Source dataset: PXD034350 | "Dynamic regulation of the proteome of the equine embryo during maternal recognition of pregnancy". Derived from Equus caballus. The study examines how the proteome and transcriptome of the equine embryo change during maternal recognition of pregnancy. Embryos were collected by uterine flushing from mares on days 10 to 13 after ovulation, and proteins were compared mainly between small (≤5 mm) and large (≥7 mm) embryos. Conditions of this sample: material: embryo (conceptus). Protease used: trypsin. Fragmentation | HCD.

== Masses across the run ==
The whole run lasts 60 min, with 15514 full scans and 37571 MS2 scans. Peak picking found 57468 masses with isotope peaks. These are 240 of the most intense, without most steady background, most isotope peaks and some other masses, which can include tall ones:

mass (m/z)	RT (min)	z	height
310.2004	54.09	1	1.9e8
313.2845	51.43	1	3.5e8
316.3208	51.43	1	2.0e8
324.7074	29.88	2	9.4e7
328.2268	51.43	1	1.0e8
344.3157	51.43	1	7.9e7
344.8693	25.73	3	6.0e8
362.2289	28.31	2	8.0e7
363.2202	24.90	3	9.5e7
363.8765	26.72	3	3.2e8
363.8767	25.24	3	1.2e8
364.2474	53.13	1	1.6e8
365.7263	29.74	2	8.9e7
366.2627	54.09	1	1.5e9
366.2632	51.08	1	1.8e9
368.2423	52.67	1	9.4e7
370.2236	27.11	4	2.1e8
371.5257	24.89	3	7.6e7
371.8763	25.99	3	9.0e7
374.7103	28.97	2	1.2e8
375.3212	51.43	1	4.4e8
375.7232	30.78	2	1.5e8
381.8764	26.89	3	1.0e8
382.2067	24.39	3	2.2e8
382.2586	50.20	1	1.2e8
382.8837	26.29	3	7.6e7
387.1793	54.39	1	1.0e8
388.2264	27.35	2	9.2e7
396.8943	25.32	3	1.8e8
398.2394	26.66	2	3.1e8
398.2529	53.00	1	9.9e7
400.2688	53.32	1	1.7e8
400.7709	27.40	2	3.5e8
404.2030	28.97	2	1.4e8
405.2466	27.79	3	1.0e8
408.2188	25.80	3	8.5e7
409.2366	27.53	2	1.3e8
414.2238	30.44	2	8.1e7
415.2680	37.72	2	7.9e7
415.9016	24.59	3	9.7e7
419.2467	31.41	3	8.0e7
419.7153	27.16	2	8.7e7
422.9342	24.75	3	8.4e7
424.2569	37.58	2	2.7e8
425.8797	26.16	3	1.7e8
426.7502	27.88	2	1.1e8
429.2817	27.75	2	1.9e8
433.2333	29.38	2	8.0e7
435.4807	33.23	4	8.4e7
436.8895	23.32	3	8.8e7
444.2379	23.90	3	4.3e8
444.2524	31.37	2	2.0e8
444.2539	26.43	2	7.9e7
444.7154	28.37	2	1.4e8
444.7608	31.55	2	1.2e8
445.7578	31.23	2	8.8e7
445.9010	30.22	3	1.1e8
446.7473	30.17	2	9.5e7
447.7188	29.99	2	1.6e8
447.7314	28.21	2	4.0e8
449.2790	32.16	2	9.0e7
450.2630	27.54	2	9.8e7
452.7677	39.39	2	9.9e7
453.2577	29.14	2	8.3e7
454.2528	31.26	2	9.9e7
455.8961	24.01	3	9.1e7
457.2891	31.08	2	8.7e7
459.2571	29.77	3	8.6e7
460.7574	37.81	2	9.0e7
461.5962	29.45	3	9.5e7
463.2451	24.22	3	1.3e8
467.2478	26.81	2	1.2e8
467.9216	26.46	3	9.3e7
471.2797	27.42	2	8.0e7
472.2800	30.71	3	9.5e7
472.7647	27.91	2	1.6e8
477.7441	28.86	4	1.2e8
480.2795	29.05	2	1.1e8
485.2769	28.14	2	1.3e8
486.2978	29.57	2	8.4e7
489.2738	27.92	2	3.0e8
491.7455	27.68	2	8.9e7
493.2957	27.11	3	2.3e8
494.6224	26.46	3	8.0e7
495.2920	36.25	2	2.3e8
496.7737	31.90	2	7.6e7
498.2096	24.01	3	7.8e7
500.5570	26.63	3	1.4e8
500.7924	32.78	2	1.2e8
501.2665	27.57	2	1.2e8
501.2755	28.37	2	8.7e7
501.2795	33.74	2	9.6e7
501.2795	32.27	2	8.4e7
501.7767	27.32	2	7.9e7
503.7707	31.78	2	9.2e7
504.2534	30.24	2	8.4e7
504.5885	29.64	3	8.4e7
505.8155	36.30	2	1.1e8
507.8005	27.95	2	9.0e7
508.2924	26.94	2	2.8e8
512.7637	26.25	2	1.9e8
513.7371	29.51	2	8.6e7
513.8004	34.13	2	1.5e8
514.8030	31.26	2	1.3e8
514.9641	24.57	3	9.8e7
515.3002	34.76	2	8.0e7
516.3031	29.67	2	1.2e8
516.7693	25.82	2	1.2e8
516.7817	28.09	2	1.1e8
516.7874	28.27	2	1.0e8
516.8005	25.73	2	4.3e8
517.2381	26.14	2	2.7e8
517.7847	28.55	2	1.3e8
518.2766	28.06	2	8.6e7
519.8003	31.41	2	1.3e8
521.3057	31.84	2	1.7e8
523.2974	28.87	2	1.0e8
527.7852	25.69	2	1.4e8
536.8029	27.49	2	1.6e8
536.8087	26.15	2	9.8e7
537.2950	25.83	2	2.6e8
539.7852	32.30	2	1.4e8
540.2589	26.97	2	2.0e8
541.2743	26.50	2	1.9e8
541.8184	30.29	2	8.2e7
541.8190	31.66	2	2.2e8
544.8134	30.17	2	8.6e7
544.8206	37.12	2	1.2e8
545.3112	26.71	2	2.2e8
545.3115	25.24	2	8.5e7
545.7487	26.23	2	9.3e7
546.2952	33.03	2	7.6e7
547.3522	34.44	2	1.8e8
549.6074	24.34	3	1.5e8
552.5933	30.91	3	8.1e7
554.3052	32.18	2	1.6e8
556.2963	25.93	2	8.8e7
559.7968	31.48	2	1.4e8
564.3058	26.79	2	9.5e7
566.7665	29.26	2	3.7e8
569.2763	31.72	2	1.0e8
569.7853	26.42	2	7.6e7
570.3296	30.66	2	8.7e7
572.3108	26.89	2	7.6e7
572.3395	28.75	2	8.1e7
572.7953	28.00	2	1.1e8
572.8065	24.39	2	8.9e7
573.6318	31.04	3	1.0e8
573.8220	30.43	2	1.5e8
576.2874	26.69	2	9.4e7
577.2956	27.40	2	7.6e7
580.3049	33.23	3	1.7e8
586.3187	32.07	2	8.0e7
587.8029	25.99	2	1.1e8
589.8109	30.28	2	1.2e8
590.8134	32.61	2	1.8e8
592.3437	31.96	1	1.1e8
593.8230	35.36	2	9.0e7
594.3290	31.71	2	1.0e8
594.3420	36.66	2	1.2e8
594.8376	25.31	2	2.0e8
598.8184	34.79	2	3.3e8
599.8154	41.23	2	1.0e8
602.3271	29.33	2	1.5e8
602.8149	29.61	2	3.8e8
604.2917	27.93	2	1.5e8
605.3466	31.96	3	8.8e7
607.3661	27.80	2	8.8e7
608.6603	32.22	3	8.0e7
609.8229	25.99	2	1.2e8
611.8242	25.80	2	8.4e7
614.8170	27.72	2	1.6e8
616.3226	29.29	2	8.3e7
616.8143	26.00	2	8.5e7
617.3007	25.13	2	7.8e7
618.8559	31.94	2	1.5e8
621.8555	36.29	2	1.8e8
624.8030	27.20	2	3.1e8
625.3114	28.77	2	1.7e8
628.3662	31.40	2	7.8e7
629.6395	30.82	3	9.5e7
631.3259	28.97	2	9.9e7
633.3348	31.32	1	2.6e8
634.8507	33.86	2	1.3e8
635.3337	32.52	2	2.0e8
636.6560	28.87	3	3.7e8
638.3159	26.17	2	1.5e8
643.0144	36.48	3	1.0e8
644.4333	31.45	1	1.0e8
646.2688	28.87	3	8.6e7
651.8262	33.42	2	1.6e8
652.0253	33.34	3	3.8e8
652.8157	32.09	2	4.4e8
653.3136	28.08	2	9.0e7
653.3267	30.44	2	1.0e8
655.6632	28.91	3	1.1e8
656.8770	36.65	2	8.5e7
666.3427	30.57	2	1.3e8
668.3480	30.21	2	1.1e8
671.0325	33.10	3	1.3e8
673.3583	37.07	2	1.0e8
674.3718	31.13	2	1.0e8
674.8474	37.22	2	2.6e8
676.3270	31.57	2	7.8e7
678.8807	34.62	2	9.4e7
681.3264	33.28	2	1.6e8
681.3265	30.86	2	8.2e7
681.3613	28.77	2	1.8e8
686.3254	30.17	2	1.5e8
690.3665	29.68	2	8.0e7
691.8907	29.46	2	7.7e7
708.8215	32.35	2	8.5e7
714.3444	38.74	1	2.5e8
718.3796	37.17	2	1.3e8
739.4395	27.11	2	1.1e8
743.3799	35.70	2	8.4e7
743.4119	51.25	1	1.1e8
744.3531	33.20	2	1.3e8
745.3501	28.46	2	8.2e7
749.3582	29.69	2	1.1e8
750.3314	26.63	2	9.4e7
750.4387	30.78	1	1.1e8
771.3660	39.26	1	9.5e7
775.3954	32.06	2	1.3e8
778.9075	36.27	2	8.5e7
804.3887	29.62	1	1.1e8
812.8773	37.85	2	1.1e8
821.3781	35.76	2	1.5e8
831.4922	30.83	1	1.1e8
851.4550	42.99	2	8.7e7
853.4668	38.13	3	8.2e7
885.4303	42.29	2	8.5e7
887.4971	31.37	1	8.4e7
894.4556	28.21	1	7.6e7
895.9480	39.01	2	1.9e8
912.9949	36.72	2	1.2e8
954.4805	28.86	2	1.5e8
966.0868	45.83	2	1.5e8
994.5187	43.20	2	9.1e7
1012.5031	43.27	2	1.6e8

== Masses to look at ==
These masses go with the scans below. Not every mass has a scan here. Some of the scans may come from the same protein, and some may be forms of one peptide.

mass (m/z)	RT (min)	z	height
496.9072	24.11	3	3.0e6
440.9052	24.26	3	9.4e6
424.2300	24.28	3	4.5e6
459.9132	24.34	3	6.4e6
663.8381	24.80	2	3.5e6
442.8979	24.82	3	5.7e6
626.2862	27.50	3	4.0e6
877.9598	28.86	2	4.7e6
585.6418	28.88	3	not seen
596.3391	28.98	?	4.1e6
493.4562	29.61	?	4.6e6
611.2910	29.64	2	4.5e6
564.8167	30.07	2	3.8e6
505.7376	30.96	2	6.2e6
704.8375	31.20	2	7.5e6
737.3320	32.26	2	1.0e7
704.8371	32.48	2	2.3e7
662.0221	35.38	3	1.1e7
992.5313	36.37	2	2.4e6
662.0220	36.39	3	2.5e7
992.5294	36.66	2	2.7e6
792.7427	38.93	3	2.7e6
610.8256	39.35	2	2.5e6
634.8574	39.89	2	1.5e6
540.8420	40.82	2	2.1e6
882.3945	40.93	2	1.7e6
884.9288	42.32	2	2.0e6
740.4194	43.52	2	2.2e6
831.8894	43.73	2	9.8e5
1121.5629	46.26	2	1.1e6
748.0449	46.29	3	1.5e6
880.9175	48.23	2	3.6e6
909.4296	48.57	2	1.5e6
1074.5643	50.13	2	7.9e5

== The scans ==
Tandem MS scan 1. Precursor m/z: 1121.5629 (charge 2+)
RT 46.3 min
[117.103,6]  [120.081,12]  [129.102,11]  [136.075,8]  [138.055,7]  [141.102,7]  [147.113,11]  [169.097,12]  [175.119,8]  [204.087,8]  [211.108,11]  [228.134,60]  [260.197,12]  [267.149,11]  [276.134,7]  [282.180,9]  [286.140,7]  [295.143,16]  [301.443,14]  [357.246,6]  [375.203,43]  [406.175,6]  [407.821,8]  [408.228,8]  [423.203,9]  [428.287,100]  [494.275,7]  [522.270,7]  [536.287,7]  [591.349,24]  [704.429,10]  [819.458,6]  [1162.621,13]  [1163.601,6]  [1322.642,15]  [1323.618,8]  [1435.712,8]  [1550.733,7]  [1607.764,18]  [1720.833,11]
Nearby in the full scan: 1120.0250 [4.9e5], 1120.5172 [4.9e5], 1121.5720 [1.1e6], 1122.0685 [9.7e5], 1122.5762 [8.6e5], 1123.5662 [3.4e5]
First choice: VQFFLGDLC[Carbamidomethyl]SQQDLYPALK
Reliability: 99%
Source protein: Sterol-4-alpha-carboxylate 3-dehydrogenase, decarboxylating (NSDHL, F6V9H5)
Assigned peaks:
Imm-F	120.081
y1-H2O+	129.102
Imm-Y	136.075
int. PA-CO	141.102
y1+	147.113
int. PA	169.097
b2-NH3+	211.108
b2+	228.134
y2+	260.197
int. FF-CO	267.149
int. QF	276.134
int. PAL	282.180
int. LGD	286.140
int. FF	295.143
b3+	375.203
int. FFL	408.228
int. QFF	423.203
y4+	428.287
a4+	494.275
b4+	522.270
int. QFFL	536.287
y5+	591.349
y6+	704.429
y7+	819.458
y10+	1162.621
y11+	1322.642
y12+	1435.712
y13+	1550.733
y14+	1607.764
y15+	1720.833

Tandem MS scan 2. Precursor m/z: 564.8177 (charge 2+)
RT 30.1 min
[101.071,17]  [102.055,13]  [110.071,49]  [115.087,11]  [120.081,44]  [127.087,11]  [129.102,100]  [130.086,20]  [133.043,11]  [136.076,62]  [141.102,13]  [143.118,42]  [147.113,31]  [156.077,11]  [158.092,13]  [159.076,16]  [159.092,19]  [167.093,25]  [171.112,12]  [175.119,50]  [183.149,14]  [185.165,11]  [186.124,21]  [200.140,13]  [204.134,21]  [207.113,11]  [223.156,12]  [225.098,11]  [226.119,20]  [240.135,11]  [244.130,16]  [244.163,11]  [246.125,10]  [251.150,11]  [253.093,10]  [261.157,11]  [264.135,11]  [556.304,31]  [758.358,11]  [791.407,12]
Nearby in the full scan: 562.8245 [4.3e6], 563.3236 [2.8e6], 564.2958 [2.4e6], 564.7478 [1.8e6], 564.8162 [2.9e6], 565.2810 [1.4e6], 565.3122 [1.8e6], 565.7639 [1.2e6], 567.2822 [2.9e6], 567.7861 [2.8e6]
First choice: RLEWLQQR
Reliability: 55%
Other contenders: IHRIFEQGK isolated at M+1 (prob. 5%)
The evidence is split between these peptides.
Source protein: Deoxyhypusine hydroxylase (DOHH, F6QI75), if the peptide is right
Assigned peaks (first sequence):
Imm-Q	101.071
Imm-E	102.055
y1-NH3+	158.092
Imm-W	159.092
y1+	175.119
precursor-NH3++	556.304

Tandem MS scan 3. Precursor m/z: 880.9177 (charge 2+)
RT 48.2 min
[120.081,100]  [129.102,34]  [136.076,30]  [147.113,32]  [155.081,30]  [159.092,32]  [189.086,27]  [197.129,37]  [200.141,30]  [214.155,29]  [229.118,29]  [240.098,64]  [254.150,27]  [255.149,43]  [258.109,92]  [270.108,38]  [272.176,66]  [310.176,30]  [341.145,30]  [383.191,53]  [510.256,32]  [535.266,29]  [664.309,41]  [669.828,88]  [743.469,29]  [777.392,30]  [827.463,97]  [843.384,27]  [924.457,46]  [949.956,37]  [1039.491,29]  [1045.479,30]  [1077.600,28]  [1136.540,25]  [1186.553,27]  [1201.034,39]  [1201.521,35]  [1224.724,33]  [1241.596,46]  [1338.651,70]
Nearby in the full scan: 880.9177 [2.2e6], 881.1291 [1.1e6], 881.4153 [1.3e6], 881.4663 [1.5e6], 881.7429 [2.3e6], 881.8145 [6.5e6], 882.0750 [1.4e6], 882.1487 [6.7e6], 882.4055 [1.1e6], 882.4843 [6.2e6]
First choice: STSFPPVTDWFWYK
Reliability: 90%
Source protein: Basigin (A0A3Q2GVR9)
Assigned peaks:
Imm-F	120.081
y1-H2O+	129.102
Imm-Y	136.076
y1+	147.113
Imm-W	159.092
b2+	189.086
b3-H2O+	258.109
y2+	310.176
int. PPVTD	510.256
y10++	669.828
y7+	1045.479
y9+	1241.596
y10+	1338.651

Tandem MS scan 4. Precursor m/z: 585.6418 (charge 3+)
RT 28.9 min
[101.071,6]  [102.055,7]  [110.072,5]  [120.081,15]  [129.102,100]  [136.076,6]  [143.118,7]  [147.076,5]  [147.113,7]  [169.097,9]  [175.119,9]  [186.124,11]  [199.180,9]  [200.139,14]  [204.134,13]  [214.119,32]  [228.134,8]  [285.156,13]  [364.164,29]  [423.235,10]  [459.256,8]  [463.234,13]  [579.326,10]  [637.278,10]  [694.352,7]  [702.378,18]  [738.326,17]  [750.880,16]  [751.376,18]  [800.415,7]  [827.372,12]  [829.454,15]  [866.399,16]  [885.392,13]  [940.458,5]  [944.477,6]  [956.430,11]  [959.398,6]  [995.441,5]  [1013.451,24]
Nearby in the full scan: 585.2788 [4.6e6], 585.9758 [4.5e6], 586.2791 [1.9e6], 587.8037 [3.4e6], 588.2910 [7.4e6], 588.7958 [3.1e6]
First choice: [Carbamidomethyl]-DGRGAAQNIIPASTGAAK
Reliability: 20%
Other contenders: D[Carbamidomethyl]GRGAAQNIIPASTGAAK (prob. 15%)
The fragments leave the site open.
Source protein: Glyceraldehyde-3-phosphate dehydrogenase (GAPDH, A0A9L0SCR2), if the peptide is right
Assigned peaks (first sequence):
Imm-Q	101.071
y1-H2O+	129.102
y1+	147.113
y2-H2O+	200.139
y8+	702.378
b8+	827.372
b9+	940.458

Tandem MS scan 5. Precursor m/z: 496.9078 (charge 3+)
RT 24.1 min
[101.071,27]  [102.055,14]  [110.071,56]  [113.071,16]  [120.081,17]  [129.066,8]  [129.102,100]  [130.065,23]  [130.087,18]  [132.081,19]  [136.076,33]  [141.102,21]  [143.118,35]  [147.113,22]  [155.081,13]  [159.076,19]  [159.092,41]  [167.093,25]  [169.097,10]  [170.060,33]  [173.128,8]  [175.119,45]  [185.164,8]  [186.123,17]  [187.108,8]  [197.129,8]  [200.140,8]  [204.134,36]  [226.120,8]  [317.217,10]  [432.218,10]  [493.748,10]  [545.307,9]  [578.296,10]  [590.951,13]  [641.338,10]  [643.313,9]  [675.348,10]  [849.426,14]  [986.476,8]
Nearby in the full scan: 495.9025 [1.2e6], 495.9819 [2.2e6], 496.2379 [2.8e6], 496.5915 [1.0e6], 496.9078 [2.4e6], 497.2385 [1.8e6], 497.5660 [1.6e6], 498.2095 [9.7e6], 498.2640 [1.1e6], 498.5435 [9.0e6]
First choice: WTSQHSDTQTLGK
Reliability: 90%
Source protein: La ribonucleoprotein 1, translational regulator (LARP1, A0A3Q2GU68)
Assigned peaks:
Imm-Q	101.071
Imm-H	110.071
y1-H2O+	129.102
y1-NH3+	130.087
y1+	147.113
Imm-W	159.092
y2-H2O+	186.123
y2-NH3+	187.108
y2+	204.134
y3+	317.217
y9++	493.748
y12-NH3++	643.313
y8+	849.426
y9+	986.476

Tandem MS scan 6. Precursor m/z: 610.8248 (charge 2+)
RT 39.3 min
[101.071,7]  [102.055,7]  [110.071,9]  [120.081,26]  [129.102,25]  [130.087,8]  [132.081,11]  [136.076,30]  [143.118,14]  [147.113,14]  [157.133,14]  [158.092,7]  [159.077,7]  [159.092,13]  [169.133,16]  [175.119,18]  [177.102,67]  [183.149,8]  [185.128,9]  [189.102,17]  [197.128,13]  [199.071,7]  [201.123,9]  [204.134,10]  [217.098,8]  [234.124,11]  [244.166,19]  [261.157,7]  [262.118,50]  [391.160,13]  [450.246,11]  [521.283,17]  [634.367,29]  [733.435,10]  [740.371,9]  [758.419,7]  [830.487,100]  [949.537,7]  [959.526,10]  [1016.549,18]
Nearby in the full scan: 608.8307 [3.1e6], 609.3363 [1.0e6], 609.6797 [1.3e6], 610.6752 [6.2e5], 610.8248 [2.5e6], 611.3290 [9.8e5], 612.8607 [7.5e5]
First choice: [Carbamidomethyl]-FGEPVLAGFAR
Reliability: 85%
Source protein: Phosphoribosylformylglycinamidine synthase (PFAS, F7DW21)
Assigned peaks:
Imm-E	102.055
Imm-F	120.081
int. LA-CO	157.133
y1-NH3+	158.092
int. PV-CO	169.133
y1+	175.119
a1+	177.102
int. LA	185.128
int. PV	197.128
a2+	234.124
b2+	262.118
b3+	391.160
y4+	450.246
y5+	521.283
y6+	634.367
y7+	733.435
y8+	830.487
y9+	959.526
y10+	1016.549

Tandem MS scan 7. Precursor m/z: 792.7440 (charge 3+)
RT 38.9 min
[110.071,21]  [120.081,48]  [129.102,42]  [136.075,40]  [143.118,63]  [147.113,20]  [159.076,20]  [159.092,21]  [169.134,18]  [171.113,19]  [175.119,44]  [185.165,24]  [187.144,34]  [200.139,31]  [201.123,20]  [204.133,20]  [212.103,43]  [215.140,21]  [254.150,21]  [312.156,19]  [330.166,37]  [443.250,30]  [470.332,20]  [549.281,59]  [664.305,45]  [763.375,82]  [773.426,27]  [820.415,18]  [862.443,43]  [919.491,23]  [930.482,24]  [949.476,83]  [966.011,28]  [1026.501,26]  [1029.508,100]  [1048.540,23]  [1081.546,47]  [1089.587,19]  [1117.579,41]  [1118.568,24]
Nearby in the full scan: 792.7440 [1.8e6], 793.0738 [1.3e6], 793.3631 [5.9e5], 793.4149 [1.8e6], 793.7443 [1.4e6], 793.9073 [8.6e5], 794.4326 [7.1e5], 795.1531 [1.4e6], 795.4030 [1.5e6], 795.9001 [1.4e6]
First choice: no reliable match

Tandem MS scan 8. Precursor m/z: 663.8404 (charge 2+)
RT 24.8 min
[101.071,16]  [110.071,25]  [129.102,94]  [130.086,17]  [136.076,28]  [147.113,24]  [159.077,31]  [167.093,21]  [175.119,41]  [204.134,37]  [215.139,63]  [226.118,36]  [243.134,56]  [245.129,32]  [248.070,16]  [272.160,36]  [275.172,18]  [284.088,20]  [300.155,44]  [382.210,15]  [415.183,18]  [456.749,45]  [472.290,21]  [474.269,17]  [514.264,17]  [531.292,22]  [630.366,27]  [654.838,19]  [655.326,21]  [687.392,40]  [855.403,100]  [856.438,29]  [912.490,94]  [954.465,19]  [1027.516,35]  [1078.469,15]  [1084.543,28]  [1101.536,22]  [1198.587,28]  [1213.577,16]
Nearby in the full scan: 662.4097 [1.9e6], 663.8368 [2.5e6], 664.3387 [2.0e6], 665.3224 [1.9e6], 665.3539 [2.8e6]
First choice: KPFVPENNPER
Reliability: 99%
Source protein: SURF1-like protein (SURF1, A0A9L0TNZ5)
Assigned peaks:
y1+	175.119
b4+	472.290
precursor-H2O++	654.838
precursor-NH3++	655.326
y7+	855.403
y8+	954.465
y9+	1101.536
y10+	1198.587

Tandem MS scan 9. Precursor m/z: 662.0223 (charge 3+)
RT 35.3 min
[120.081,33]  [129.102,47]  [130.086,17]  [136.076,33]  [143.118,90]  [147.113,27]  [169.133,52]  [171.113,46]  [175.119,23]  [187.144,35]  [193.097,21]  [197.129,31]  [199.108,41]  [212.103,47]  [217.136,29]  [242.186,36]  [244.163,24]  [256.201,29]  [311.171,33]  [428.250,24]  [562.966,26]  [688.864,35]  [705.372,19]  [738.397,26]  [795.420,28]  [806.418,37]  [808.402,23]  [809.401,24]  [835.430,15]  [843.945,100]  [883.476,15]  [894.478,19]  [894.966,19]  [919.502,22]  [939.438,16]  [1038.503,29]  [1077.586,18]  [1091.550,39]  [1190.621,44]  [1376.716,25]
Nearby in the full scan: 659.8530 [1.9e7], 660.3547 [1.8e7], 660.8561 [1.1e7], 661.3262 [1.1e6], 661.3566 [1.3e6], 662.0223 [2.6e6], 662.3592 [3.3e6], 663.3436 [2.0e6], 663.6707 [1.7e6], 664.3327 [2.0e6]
First choice: VPTPNVSVVD[Carbamidomethyl]LTC[Carbamidomethyl]RLEK
Reliability: 90%
Source protein: Glyceraldehyde-3-phosphate dehydrogenase (GAPDH, A0A9L0SCR2)
Assigned peaks:
y1-H2O+	129.102
y1-NH3+	130.086
y1+	147.113
a2+	169.133
int. PT-CO	171.113
b2+	197.129
int. PT	199.108
int. PN	212.103
int. PNV	311.171
y14+++	562.966
y11++	688.864
y5+	705.372
y12++	738.397
y13++	795.420
y6+	806.418
y14-NH3++	835.430
y14++	843.945
y7+	919.502
y8+	1091.550
y9+	1190.621
y11+	1376.716

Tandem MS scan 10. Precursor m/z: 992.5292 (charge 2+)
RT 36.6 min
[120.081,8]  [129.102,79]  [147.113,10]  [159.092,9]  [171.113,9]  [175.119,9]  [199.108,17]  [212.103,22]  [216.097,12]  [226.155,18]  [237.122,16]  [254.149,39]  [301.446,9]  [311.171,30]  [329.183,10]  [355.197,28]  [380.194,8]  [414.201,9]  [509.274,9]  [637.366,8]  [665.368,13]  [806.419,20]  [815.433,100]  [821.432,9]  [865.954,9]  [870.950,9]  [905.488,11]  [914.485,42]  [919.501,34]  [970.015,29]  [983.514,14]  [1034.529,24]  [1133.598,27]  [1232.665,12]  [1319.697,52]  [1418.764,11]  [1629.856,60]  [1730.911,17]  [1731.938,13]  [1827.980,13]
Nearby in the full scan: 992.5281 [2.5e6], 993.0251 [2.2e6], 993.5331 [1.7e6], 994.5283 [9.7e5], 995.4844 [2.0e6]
Same neutral mass as scan 9, at another charge. A modification may sit on another residue here, which would move the fragments between the two sites. Recurring here: that scan's y1+, y6+ and y7+.
First choice: [Carbamidomethyl]-VPTPNVSVVDLTC[Carbamidomethyl]RLEK
Reliability: 70%
Source protein: Glyceraldehyde-3-phosphate dehydrogenase (GAPDH, A0A9L0SCR2), if the peptide is right
Assigned peaks:
a1+	129.102
y1+	147.113
int. PT-CO	171.113
int. PT	199.108
int. PN	212.103
a2+	226.155
b2+	254.149
int. PNV	311.171
b3+	355.197
int. PTPNV	509.274
y6+	806.419
y14++	815.433
y15++	865.954
y16++	914.485
y7+	919.501
y8+	1034.529
y9+	1133.598
y10+	1232.665
y11+	1319.697
y12+	1418.764
y14+	1629.856
y15+	1730.911

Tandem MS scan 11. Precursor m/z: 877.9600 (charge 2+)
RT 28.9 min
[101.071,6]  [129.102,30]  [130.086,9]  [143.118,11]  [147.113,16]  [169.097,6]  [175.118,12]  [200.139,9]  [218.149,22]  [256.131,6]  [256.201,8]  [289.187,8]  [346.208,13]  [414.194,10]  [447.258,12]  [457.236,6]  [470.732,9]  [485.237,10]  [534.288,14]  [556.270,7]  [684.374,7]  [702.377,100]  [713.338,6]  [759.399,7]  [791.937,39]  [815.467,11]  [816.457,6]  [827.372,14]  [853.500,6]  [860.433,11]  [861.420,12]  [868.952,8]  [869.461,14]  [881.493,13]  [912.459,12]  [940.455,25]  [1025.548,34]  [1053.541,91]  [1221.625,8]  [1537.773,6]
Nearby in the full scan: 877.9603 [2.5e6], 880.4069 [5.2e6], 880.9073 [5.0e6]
First choice: [Carbamidomethyl]-DGRGAAQNIIPASTGAAK
Reliability: 40%
Other contenders: D[Carbamidomethyl]GRGAAQNIIPASTGAAK (prob. 35%)
The fragments leave the site open.
Source protein: Glyceraldehyde-3-phosphate dehydrogenase (GAPDH, A0A9L0SCR2), if the peptide is right
Assigned peaks (first sequence):
Imm-Q	101.071
y1-H2O+	129.102
y1-NH3+	130.086
y1+	147.113
int. PA	169.097
y2-H2O+	200.139
y2+	218.149
int. PAS	256.131
y3+	289.187
y4+	346.208
int. PASTG	414.194
y5+	447.258
b9++	470.732
int. PASTGA	485.237
y6+	534.288
y8+	702.377
b7+	713.338
y17++	791.937
y9+	815.467
b8+	827.372
precursor-H2O++	868.952
precursor-H2O++ isotope	869.461
a9+	912.459
b9+	940.455
a10+	1025.548
b10+	1053.541
b12+	1221.625
b16+	1537.773

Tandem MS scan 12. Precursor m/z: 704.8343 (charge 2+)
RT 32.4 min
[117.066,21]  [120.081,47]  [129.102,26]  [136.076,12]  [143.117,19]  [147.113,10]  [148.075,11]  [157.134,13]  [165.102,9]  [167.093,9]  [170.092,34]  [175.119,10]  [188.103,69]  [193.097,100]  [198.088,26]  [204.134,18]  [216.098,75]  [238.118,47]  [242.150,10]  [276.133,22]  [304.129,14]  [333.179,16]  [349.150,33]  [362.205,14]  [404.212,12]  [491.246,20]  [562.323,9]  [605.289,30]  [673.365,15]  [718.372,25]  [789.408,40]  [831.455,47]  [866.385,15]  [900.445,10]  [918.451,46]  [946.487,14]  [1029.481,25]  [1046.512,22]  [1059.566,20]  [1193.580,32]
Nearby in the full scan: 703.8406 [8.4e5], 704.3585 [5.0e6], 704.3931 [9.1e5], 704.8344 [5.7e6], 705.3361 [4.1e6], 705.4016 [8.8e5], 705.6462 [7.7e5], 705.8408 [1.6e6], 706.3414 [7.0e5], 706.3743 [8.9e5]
First choice: [Carbamidomethyl]-SAFQEALNSAGEK
Reliability: 65%
Source protein: Thioredoxin (TXN, O97508), if the peptide is right
Assigned peaks:
a1+	117.066
Imm-F	120.081
y1-H2O+	129.102
y1+	147.113
a2+	188.103
b2-H2O+	198.088
b2+	216.098
int. FQ	276.133
y3+	333.179
y4+	404.212
y5+	491.246
y6+	605.289
y7+	718.372
y8+	789.408
y9-H2O+	900.445
y9+	918.451
y10-NH3+	1029.481
y10+	1046.512
y11+	1193.580

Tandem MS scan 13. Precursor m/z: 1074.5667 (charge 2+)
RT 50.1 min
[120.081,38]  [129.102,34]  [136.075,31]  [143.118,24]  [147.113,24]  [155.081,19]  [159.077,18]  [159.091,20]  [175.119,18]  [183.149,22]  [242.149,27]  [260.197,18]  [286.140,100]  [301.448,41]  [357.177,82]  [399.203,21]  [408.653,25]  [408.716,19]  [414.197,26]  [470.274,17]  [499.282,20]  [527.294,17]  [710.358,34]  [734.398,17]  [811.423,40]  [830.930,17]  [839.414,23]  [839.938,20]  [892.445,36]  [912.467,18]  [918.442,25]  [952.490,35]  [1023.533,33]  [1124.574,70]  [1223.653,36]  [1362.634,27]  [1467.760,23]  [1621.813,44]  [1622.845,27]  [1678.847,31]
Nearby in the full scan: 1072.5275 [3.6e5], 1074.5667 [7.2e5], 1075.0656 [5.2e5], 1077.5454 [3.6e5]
First choice: DGLALGPGPFVTALEYATDIK
Reliability: 99%
Source protein: Haloacid dehalogenase-like hydrolase domain-containing protein 2 (HDHD2, F6PRF1)
Assigned peaks:
Imm-F	120.081
y1-H2O+	129.102
Imm-Y	136.075
y1+	147.113
int. GP	155.081
int. GLA	242.149
y2+	260.197
b3+	286.140
b4+	357.177
int. PGPF	399.203
y13++	734.398
y15++	811.423
y16-H2O++	830.930
y7+	839.414
y16++	839.938
y8+	952.490
y9+	1023.533
y10+	1124.574
y11+	1223.653
y13+	1467.760
y16+	1678.847

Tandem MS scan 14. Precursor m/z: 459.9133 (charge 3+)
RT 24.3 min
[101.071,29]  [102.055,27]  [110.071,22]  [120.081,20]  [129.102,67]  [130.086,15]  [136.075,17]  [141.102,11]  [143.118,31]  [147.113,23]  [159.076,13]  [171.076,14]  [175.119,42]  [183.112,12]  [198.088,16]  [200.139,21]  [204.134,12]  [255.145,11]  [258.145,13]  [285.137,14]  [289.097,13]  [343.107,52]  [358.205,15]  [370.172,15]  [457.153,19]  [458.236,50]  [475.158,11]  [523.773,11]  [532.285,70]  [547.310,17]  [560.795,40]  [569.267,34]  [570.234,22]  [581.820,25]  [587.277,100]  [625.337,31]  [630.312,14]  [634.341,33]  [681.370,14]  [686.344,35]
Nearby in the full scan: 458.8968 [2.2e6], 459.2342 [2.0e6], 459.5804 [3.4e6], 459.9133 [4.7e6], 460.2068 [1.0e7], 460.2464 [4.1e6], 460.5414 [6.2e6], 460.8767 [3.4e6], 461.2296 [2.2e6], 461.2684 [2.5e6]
First choice: [Carbamidomethyl]-ASVPREPGGPTPR
Reliability: 35%
Source protein: Phosphoribosylformylglycinamidine synthase (PFAS, F7DW21), if the peptide is right
Assigned peaks:
a1+	101.071
Imm-E	102.055
y1+	175.119
b2-H2O+	198.088
y2-NH3+	255.145
y10-NH3++	523.773
y10++	532.285
y11++	581.820
y12++	625.337
y7+	681.370

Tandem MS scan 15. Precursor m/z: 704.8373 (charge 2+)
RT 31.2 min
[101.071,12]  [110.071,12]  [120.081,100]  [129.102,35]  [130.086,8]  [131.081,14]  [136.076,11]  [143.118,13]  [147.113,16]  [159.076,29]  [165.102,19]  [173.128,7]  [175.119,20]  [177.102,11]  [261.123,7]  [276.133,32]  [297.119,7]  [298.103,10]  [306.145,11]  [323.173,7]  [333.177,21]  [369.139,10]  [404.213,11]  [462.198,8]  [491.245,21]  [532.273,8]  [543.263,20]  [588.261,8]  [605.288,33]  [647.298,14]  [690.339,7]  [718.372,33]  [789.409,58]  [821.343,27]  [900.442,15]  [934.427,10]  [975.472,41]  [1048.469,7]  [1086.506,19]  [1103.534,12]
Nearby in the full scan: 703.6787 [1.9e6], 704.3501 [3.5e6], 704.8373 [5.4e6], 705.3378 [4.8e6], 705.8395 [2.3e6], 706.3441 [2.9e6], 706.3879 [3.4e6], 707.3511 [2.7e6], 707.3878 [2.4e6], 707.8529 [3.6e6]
First choice: SAFQE[Carbamidomethyl]ALNSAGEK
Reliability: 90%
Source protein: Thioredoxin (TXN, O97508)
Assigned peaks:
Imm-Q	101.071
Imm-F	120.081
y1-H2O+	129.102
y1-NH3+	130.086
a2+	131.081
y1+	147.113
b2+	159.076
int. FQ	276.133
b3+	306.145
y3+	333.177
y4+	404.213
int. FQE[Carbamidomethyl]	462.198
y5+	491.245
y10-H2O++	543.263
y6-NH3+	588.261
y6+	605.288
y7+	718.372
y8+	789.409
y9+	975.472
y10-NH3+	1086.506
y10+	1103.534

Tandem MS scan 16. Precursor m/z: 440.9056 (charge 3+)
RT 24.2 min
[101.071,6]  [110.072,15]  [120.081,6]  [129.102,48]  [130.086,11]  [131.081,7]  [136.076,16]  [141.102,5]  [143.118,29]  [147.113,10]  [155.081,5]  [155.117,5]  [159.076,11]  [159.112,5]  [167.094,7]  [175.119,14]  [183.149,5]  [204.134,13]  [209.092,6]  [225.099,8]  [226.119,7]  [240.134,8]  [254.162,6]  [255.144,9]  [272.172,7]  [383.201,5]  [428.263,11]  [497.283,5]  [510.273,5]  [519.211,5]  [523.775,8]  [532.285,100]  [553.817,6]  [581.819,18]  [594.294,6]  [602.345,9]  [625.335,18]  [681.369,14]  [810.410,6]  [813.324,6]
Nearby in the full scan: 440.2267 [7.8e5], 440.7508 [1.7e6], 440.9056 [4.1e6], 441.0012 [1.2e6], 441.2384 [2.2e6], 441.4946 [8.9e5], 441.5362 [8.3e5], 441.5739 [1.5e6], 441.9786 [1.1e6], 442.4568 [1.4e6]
First choice: ASVPREPGGPTPR
Reliability: 99%
Source protein: Phosphoribosylformylglycinamidine synthase (PFAS, F7DW21)
Assigned peaks:
a2+	131.081
int. PG	155.081
b2+	159.076
y1+	175.119
b3-H2O+	240.134
y2-H2O+	254.162
y2-NH3+	255.144
y2+	272.172
int. PRE	383.201
y10-NH3++	523.775
y10++	532.285
y11++	581.819
y12++	625.335
y7+	681.369
y8+	810.410

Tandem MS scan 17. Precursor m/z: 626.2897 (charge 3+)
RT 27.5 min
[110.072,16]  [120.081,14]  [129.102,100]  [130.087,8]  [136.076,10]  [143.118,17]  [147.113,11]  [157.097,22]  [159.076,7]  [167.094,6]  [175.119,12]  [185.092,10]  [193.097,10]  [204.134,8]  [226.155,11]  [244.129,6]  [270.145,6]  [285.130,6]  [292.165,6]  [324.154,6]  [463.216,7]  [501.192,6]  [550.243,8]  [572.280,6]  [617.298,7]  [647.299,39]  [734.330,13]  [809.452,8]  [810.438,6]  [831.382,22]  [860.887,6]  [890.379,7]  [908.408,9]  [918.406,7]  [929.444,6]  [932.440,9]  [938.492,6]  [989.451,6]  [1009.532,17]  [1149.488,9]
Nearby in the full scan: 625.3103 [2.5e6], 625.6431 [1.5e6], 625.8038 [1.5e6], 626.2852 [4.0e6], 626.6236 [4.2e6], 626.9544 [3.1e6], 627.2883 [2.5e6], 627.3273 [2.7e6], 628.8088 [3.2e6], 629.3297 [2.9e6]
First choice: GVSTVFHC[Carbamidomethyl]ASPSPSSNDK
Reliability: 99%
Source protein: Sterol-4-alpha-carboxylate 3-dehydrogenase, decarboxylating (NSDHL, F6V9H5)
Assigned peaks:
Imm-H	110.072
Imm-F	120.081
a2+	129.102
y1-NH3+	130.087
y1+	147.113
b2+	157.097
int. AS	159.076
int. SP	185.092
b3+	244.129
y6++	324.154
y4+	463.216
int. PSSND	501.192
y5+	550.243
y6+	647.299
y7+	734.330
y8+	831.382
y16++	860.887
y9+	918.406
y10+	989.451
y11+	1149.488

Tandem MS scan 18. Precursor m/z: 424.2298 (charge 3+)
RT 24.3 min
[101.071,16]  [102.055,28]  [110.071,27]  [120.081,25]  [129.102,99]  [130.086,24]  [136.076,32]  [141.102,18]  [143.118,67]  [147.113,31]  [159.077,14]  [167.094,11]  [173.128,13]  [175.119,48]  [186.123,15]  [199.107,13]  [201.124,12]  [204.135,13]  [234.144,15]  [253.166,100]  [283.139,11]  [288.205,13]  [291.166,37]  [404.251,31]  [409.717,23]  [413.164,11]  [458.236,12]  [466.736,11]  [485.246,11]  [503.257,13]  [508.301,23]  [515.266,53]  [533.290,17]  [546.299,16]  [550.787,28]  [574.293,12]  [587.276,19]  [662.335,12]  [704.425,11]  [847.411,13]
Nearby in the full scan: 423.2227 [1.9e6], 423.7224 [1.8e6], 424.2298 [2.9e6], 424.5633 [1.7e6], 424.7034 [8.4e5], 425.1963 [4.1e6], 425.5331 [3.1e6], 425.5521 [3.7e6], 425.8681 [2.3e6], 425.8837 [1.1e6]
First choice: [Carbamidomethyl]-IRPGQEELGSK
Reliability: 80%
Source protein: Basigin (A0A3Q2GVR9), if the peptide is right
Assigned peaks:
Imm-Q	101.071
Imm-E	102.055
y1-H2O+	129.102
y1-NH3+	130.086
a1+	143.118
y1+	147.113
y2+	234.144
int. PGQ	283.139
y3+	291.166
y4+	404.251
y5+	533.290
y10++	550.787
y6+	662.335
y8+	847.411

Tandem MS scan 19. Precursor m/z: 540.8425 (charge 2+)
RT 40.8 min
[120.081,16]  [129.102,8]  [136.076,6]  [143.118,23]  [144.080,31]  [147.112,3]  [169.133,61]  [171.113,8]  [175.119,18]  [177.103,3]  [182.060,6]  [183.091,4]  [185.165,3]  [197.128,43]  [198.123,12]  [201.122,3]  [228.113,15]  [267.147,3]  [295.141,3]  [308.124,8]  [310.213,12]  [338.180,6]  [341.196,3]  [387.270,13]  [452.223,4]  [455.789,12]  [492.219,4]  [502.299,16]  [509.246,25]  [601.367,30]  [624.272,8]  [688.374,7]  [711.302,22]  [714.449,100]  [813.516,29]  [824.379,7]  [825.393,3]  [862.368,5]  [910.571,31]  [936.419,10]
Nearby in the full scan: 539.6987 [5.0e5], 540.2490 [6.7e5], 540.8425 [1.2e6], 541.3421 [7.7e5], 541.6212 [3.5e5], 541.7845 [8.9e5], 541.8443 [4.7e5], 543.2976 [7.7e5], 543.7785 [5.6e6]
First choice: AVPVLVDVLR
Reliability: 99%
Source protein: Deoxyhypusine hydroxylase (DOHH, F6QI75)
Assigned peaks:
a2+	143.118
int. VP-CO	169.133
b2+	171.113
y1+	175.119
int. VP	197.128
int. PVL	310.213
y3+	387.270
y8++	455.789
y4+	502.299
y5+	601.367
y6+	714.449
y7+	813.516
y8+	910.571

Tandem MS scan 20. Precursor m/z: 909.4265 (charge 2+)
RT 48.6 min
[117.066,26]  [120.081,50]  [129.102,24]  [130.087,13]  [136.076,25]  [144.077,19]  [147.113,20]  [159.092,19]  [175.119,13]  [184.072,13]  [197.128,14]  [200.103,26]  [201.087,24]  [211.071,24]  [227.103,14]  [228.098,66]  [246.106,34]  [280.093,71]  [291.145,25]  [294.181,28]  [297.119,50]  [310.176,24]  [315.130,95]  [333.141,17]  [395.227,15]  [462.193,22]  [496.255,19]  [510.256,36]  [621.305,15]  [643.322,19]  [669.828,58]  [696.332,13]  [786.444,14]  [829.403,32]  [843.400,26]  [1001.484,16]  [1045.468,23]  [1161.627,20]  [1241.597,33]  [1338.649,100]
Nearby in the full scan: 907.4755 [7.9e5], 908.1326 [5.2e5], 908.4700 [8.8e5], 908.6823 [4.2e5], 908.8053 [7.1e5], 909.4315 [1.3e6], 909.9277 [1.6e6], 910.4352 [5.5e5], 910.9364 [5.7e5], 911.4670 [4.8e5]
Against scan 3, this peptide measures about 57.02 Da heavier. Recurring here: that scan's y1+, y2+, y7+, y9+, y10+ and y10++. Shifted by that mass: scan 3's b2+ to 246.106.
First choice: [Carbamidomethyl]-STSFPPVTDWFWYK
Reliability: 70%
Source protein: Basigin (A0A3Q2GVR9), if the peptide is right
Assigned peaks:
a1+	117.066
Imm-F	120.081
y1-H2O+	129.102
y1-NH3+	130.087
Imm-Y	136.076
y1+	147.113
Imm-W	159.092
int. PV	197.128
b2-H2O+	228.098
b2+	246.106
int. PPV	294.181
y2+	310.176
b3-H2O+	315.130
b3+	333.141
int. PPVT	395.227
b4-H2O+	462.193
y3+	496.255
int. PPVTD	510.256
y9++	621.305
y4+	643.322
y10++	669.828
int. PPVTDW	696.332
y5+	829.403
y7+	1045.468
y9+	1241.597
y10+	1338.649

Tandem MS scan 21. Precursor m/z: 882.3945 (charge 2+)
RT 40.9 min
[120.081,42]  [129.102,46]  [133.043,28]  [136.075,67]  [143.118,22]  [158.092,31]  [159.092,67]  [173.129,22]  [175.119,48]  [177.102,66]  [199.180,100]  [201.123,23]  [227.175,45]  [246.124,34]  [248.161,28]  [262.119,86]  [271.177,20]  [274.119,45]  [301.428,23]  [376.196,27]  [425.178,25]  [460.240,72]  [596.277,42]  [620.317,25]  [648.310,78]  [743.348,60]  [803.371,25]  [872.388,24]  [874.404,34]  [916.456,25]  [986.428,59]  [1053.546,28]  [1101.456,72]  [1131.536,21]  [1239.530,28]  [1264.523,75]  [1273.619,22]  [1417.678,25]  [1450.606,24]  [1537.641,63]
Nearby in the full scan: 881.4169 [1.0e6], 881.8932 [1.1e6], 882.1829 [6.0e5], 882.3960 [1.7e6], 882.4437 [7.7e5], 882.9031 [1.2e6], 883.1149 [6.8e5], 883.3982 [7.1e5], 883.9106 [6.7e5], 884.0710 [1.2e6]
First choice: LISWYDNEFGYS[Formyl]NK
Reliability: 85%
Source protein: a variant or close relative of Glyceraldehyde-3-phosphate dehydrogenase (GAPDH, A0A9L0SCR2)
Assigned peaks:
Imm-F	120.081
y1-H2O+	129.102
Imm-Y	136.075
Imm-W	159.092
a2+	199.180
b2+	227.175
int. SW-CO	246.124
int. SW	274.119
y5+	596.277
y6+	743.348
y7+	872.388
b7-H2O+	874.404
y8+	986.428
y9+	1101.456
y10+	1264.523
y11+	1450.606
y12+	1537.641

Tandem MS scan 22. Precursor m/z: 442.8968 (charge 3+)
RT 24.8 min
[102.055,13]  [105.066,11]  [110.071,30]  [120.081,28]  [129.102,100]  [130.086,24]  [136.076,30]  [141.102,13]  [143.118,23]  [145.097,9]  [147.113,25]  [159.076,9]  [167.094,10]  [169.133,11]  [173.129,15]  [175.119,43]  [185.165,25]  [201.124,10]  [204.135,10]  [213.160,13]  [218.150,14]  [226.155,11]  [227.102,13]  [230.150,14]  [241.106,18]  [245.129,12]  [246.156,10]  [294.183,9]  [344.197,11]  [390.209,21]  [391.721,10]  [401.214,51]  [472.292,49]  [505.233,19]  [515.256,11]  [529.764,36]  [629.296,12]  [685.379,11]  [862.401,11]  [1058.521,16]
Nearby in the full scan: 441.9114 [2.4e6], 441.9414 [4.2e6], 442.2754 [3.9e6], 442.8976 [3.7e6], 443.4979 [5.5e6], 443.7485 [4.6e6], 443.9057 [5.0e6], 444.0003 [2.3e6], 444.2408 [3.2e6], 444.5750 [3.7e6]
First choice: KPFVPENNPER
Reliability: 99%
Source protein: SURF1-like protein (SURF1, A0A9L0TNZ5)
Assigned peaks:
Imm-E	102.055
b2-NH3++	105.066
Imm-F	120.081
y1+	175.119
b2+	226.155
int. PFV	344.197
y3+	401.214
b4+	472.292
y4+	515.256
y5+	629.296

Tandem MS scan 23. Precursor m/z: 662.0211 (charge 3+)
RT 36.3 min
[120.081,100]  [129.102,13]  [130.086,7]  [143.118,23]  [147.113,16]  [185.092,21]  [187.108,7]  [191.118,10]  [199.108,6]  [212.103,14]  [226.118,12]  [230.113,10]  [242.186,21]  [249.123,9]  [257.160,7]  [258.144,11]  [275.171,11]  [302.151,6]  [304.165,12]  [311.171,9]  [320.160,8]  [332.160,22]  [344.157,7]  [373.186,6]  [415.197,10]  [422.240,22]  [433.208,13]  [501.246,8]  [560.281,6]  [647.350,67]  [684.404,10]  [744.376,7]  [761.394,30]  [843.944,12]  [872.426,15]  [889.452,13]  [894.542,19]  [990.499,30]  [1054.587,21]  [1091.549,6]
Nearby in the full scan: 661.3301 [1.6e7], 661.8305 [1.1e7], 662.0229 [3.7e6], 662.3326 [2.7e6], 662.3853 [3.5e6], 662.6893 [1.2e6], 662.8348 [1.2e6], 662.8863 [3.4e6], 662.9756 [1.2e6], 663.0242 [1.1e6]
First choice: VPTPNVSVVD[Carbamidomethyl]LTC[Carbamidomethyl]RLEK
Reliability: 30%
Other contenders: VPTPNVSVVDLTC[Carbamidomethyl]RLE[Carbamidomethyl]K (prob. 5%)
The fragments leave the site open.
Source protein: Glyceraldehyde-3-phosphate dehydrogenase (GAPDH, A0A9L0SCR2), if the peptide is right
Assigned peaks (first sequence):
y1-H2O+	129.102
y1-NH3+	130.086
y1+	147.113
y2-H2O+	258.144
y14++	843.944
y8+	1091.549

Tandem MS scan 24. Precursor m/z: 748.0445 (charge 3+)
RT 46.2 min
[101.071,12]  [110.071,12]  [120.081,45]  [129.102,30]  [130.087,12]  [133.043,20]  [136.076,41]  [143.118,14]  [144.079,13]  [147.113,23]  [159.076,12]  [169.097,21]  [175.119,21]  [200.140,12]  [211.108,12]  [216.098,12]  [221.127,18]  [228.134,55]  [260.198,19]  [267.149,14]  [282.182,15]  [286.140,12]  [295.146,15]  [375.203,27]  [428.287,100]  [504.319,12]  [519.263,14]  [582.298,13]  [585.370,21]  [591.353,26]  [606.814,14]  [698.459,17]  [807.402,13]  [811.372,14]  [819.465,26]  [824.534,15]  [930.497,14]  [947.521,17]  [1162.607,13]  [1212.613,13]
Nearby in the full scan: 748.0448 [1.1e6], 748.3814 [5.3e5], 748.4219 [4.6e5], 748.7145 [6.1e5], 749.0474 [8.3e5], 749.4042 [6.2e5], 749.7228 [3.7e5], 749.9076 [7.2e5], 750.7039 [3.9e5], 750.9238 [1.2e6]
The same neutral mass as scan 1, in a different charge state and at about the same time. Shared peaks include scan 1's b2+, b3+, y1+, y2+, y4+, y5+, y7+ and y10+.
First choice: VQFFLGDLC[Carbamidomethyl]SQQDLYPALK
Reliability: 99%
Source protein: Sterol-4-alpha-carboxylate 3-dehydrogenase, decarboxylating (NSDHL, F6V9H5)
Assigned peaks:
Imm-Q	101.071
Imm-F	120.081
y1-H2O+	129.102
y1-NH3+	130.087
Imm-C(cam)	133.043
Imm-Y	136.076
y1+	147.113
int. PA	169.097
a2+	200.140
b2-NH3+	211.108
int. SQ	216.098
b2+	228.134
y2+	260.198
int. FF-CO	267.149
int. PAL	282.182
int. LGD	286.140
int. FF	295.146
b3+	375.203
y4+	428.287
y5+	591.353
b7+	807.402
y7+	819.465
y8-NH3+	930.497
y8+	947.521
y10+	1162.607

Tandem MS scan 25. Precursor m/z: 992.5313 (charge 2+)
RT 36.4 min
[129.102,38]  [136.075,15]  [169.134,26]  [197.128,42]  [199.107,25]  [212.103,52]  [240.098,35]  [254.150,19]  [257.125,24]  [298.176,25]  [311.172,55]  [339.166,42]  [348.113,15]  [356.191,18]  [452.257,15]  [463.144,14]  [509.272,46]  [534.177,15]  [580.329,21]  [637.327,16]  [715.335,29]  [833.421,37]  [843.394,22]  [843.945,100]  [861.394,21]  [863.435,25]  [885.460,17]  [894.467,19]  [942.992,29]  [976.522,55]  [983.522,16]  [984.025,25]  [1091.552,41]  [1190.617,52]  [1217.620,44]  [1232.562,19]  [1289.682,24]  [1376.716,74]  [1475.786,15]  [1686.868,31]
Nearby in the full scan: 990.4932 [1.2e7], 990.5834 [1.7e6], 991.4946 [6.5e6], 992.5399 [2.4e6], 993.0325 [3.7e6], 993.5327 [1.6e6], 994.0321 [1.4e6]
The same neutral mass as scan 9, in a different charge state. A modification may sit on another residue here, which would move the fragments between the two sites. The peaks in common include that scan's b2+, y8+, y9+, y11+ and y14++.
First choice: VPTPNVSVVDLTC[Carbamidomethyl]RLE[Carbamidomethyl]K
Reliability: 70%
Source protein: Glyceraldehyde-3-phosphate dehydrogenase (GAPDH, A0A9L0SCR2), if the peptide is right
Assigned peaks:
y1-H2O+	129.102
a2+	169.134
b2+	197.128
int. PT	199.107
int. PN	212.103
b3+	298.176
int. PNV	311.172
b5+	509.272
y14++	843.945
y6+	863.435
y15-H2O++	885.460
y15++	894.467
y16++	942.992
y7+	976.522
precursor-H2O++	983.522
precursor-NH3++	984.025
y8+	1091.552
y9+	1190.617
y10+	1289.682
y11+	1376.716
y12+	1475.786
y14+	1686.868

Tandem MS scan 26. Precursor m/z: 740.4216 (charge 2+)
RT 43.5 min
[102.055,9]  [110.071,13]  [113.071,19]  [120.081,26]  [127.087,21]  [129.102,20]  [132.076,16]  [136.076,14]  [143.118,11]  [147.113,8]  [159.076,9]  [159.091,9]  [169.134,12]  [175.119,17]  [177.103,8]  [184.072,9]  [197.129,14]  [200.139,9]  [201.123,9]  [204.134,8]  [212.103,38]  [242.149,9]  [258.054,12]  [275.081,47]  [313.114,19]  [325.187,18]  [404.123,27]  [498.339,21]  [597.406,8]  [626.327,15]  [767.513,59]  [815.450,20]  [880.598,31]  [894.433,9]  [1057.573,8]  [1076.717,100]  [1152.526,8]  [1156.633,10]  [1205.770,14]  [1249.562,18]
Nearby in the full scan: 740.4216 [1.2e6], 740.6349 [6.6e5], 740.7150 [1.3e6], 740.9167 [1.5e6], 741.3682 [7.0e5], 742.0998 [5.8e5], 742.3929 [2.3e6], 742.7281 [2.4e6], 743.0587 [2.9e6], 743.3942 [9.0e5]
First choice: NC[Carbamidomethyl]EPVIGLVPILR
Reliability: 99%
Source protein: Small ribosomal subunit protein uS7m (MRPS7, F6XZF2)
Assigned peaks:
Imm-E	102.055
int. PV-CO	169.134
y1+	175.119
int. PV	197.129
b2-NH3+	258.054
b2+	275.081
b3+	404.123
y4+	498.339
y5+	597.406
y7+	767.513
y8+	880.598
y10+	1076.717
y11+	1205.770

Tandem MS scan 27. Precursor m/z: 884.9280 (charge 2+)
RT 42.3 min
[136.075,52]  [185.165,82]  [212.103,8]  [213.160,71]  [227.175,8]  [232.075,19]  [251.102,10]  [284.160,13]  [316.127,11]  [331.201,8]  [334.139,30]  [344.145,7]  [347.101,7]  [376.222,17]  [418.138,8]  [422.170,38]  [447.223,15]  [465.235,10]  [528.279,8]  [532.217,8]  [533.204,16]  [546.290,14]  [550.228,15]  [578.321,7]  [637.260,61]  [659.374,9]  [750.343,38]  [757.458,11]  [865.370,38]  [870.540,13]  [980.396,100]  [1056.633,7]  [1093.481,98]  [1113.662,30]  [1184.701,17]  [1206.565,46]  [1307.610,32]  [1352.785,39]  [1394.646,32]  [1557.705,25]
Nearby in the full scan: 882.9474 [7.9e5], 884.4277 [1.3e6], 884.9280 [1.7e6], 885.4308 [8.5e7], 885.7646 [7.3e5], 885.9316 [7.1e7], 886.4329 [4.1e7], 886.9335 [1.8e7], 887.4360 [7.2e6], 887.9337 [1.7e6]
First choice: unassigned
Part of the spectrum fits: LVYSTLIDDLSQC[Carbamidomethyl]DK (2+), giving b2+ 213.160, b3+ 376.222, y3+ 422.170, y4+ 550.228, y5+ 637.260, y6+ 750.343, y7+ 865.370, y8+ 980.396, y9+ 1093.481, y10+ 1206.565, y11+ 1307.610, y12+ 1394.646, y13+ 1557.705

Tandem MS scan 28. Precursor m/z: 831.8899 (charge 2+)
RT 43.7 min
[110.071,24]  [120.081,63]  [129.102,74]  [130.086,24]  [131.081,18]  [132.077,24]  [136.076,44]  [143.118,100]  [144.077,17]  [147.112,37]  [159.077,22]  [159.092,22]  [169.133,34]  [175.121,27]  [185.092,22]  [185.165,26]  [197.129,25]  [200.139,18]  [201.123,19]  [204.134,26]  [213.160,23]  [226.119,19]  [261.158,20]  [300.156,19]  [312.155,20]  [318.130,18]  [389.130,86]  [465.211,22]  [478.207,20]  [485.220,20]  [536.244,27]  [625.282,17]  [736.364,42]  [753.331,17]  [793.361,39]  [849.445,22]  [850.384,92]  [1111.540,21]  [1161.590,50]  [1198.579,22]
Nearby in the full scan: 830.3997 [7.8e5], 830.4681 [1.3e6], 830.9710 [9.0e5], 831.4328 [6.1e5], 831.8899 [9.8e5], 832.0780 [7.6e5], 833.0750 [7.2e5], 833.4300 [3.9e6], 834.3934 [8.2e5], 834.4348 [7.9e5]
First choice: TTDFSDFLSIAGC[Carbamidomethyl]TK
Reliability: 99%
Source protein: Cysteine and histidine-rich domain-containing protein 1 (CHORDC1, F6XZX6)
Assigned peaks:
Imm-F	120.081
y1-H2O+	129.102
y1-NH3+	130.086
y1+	147.112
b2-H2O+	185.092
b3+	318.130
y4+	465.211
y5+	536.244
y7+	736.364
y8+	849.445
y10+	1111.540

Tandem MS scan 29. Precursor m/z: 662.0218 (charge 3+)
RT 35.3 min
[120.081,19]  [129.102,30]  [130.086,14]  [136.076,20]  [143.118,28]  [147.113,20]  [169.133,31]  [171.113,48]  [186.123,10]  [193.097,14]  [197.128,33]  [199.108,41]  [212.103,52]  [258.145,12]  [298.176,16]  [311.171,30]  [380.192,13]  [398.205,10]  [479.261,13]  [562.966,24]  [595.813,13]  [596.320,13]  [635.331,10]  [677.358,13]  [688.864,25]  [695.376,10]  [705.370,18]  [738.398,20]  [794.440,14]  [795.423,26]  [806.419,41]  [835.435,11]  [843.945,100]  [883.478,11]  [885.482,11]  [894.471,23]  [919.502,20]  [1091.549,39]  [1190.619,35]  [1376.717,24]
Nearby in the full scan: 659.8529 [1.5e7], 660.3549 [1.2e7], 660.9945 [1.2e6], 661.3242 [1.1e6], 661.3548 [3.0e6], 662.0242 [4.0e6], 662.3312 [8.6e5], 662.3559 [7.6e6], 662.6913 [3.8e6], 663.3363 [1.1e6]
The same precursor as scan 9 and at about the same time. Shared peaks include scan 9's y8+, y9+, y11+, y11++, y12++, y13++, y14++ and y14+++.
First choice: VPTPNVSVVD[Carbamidomethyl]LTC[Carbamidomethyl]RLEK
Reliability: 90%
Source protein: Glyceraldehyde-3-phosphate dehydrogenase (GAPDH, A0A9L0SCR2)
Assigned peaks:
y1-H2O+	129.102
y1-NH3+	130.086
y1+	147.113
a2+	169.133
int. PT-CO	171.113
b2+	197.128
int. PT	199.108
int. PN	212.103
y2-H2O+	258.145
b3+	298.176
int. PNV	311.171
int. PNVS	398.205
y14+++	562.966
y9++	595.813
y9++ isotope	596.320
b7-H2O+	677.358
y11++	688.864
b7+	695.376
y5+	705.370
y12++	738.398
b8+	794.440
y13++	795.423
y6+	806.419
y14-NH3++	835.435
y14++	843.945
y15++	894.471
y7+	919.502
y8+	1091.549
y9+	1190.619
y11+	1376.717

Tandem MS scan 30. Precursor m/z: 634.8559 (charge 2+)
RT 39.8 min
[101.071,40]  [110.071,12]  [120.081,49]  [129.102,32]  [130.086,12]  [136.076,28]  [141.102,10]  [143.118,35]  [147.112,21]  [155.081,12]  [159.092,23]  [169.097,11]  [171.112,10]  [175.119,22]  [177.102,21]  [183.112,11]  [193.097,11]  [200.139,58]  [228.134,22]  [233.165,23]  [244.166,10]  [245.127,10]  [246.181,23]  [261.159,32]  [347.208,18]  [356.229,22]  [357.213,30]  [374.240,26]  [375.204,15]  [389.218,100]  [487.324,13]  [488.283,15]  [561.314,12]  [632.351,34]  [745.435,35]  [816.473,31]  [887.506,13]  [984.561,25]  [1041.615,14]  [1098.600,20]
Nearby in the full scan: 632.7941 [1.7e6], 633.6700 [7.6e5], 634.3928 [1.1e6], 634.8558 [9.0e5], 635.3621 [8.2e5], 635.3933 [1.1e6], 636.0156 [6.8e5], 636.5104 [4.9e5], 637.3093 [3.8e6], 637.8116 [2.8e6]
First choice: GLGGPAAIAWISR
Reliability: 99%
Source protein: Deoxyhypusine hydroxylase (DOHH, F6QI75)
Assigned peaks:
a2+	143.118
Imm-W	159.092
b2+	171.112
y1+	175.119
a3+	200.139
b3+	228.134
y2-NH3+	245.127
y4+	561.314
y5+	632.351
y6+	745.435
y7+	816.473
y8+	887.506
y9+	984.561
y11+	1098.600

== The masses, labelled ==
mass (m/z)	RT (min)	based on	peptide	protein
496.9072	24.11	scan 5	WTSQHSDTQTLGK	LARP1
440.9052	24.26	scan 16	ASVPREPGGPTPR	PFAS
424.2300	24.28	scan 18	[Carbamidomethyl]-IRPGQEELGSK (uncertain)	Basigin (A0A3Q2GVR9), if the peptide is right
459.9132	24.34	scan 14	[Carbamidomethyl]-ASVPREPGGPTPR (only a guess)	PFAS, if the peptide is right
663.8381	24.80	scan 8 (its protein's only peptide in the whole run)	KPFVPENNPER	SURF1 (rests on one peptide)
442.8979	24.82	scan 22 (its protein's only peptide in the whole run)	KPFVPENNPER	SURF1 (rests on one peptide)
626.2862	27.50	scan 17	GVSTVFHC[Carbamidomethyl]ASPSPSSNDK	NSDHL
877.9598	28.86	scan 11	[Carbamidomethyl]-DGRGAAQNIIPASTGAAK (only a guess)	GAPDH, if the peptide is right
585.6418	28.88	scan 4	[Carbamidomethyl]-DGRGAAQNIIPASTGAAK (only a guess)	GAPDH, if the peptide is right
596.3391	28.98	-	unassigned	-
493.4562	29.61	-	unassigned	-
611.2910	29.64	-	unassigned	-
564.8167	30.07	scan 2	RLEWLQQR (uncertain)	DOHH, if the peptide is right
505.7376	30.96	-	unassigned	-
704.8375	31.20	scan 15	SAFQE[Carbamidomethyl]ALNSAGEK	TXN
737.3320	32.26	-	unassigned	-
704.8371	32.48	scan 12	[Carbamidomethyl]-SAFQEALNSAGEK (uncertain)	TXN, if the peptide is right
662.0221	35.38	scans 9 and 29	VPTPNVSVVD[Carbamidomethyl]LTC[Carbamidomethyl]RLEK	GAPDH
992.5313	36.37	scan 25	VPTPNVSVVDLTC[Carbamidomethyl]RLE[Carbamidomethyl]K (uncertain)	GAPDH, if the peptide is right
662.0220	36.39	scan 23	VPTPNVSVVD[Carbamidomethyl]LTC[Carbamidomethyl]RLEK (only a guess)	GAPDH, if the peptide is right
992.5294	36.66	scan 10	[Carbamidomethyl]-VPTPNVSVVDLTC[Carbamidomethyl]RLEK (uncertain)	GAPDH, if the peptide is right
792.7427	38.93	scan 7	unassigned	-
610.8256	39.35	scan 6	[Carbamidomethyl]-FGEPVLAGFAR	PFAS
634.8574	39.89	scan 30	GLGGPAAIAWISR	DOHH
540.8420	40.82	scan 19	AVPVLVDVLR	DOHH
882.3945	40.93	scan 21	LISWYDNEFGYS[Formyl]NK	a variant or close relative of GAPDH
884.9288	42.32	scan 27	unassigned	-
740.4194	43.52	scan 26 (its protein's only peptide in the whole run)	NC[Carbamidomethyl]EPVIGLVPILR	MRPS7 (rests on one peptide)
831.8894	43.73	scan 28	TTDFSDFLSIAGC[Carbamidomethyl]TK	CHORDC1
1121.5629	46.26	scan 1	VQFFLGDLC[Carbamidomethyl]SQQDLYPALK	NSDHL
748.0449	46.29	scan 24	VQFFLGDLC[Carbamidomethyl]SQQDLYPALK	NSDHL
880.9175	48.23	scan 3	STSFPPVTDWFWYK	Basigin (A0A3Q2GVR9)
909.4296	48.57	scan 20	[Carbamidomethyl]-STSFPPVTDWFWYK (uncertain)	Basigin (A0A3Q2GVR9), if the peptide is right
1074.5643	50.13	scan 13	DGLALGPGPFVTALEYATDIK	HDHD2

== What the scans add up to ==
- Scans 1, 17 and 24: 2 peptides of Sterol-4-alpha-carboxylate 3-dehydrogenase, decarboxylating (NSDHL, F6V9H5). These scans cover residues 78-114 of its 373 residues.
- Scans 6 and 16: 2 peptides of Phosphoribosylformylglycinamidine synthase (PFAS, F7DW21). These scans cover residues 453-463 and 1108-1120 of its 1394 residues. Scan 14 may belong here too.
- Scans 9, 21 and 29: 2 peptides of Glyceraldehyde-3-phosphate dehydrogenase (GAPDH, A0A9L0SCR2) or of its close relatives. Scans 4, 10, 11, 23 and 25 may belong here too.
- Scans 19 and 30: 2 peptides of Deoxyhypusine hydroxylase (DOHH, F6QI75). These scans cover residues 33-45 and 70-79 of its 313 residues. Scan 2 may belong here too.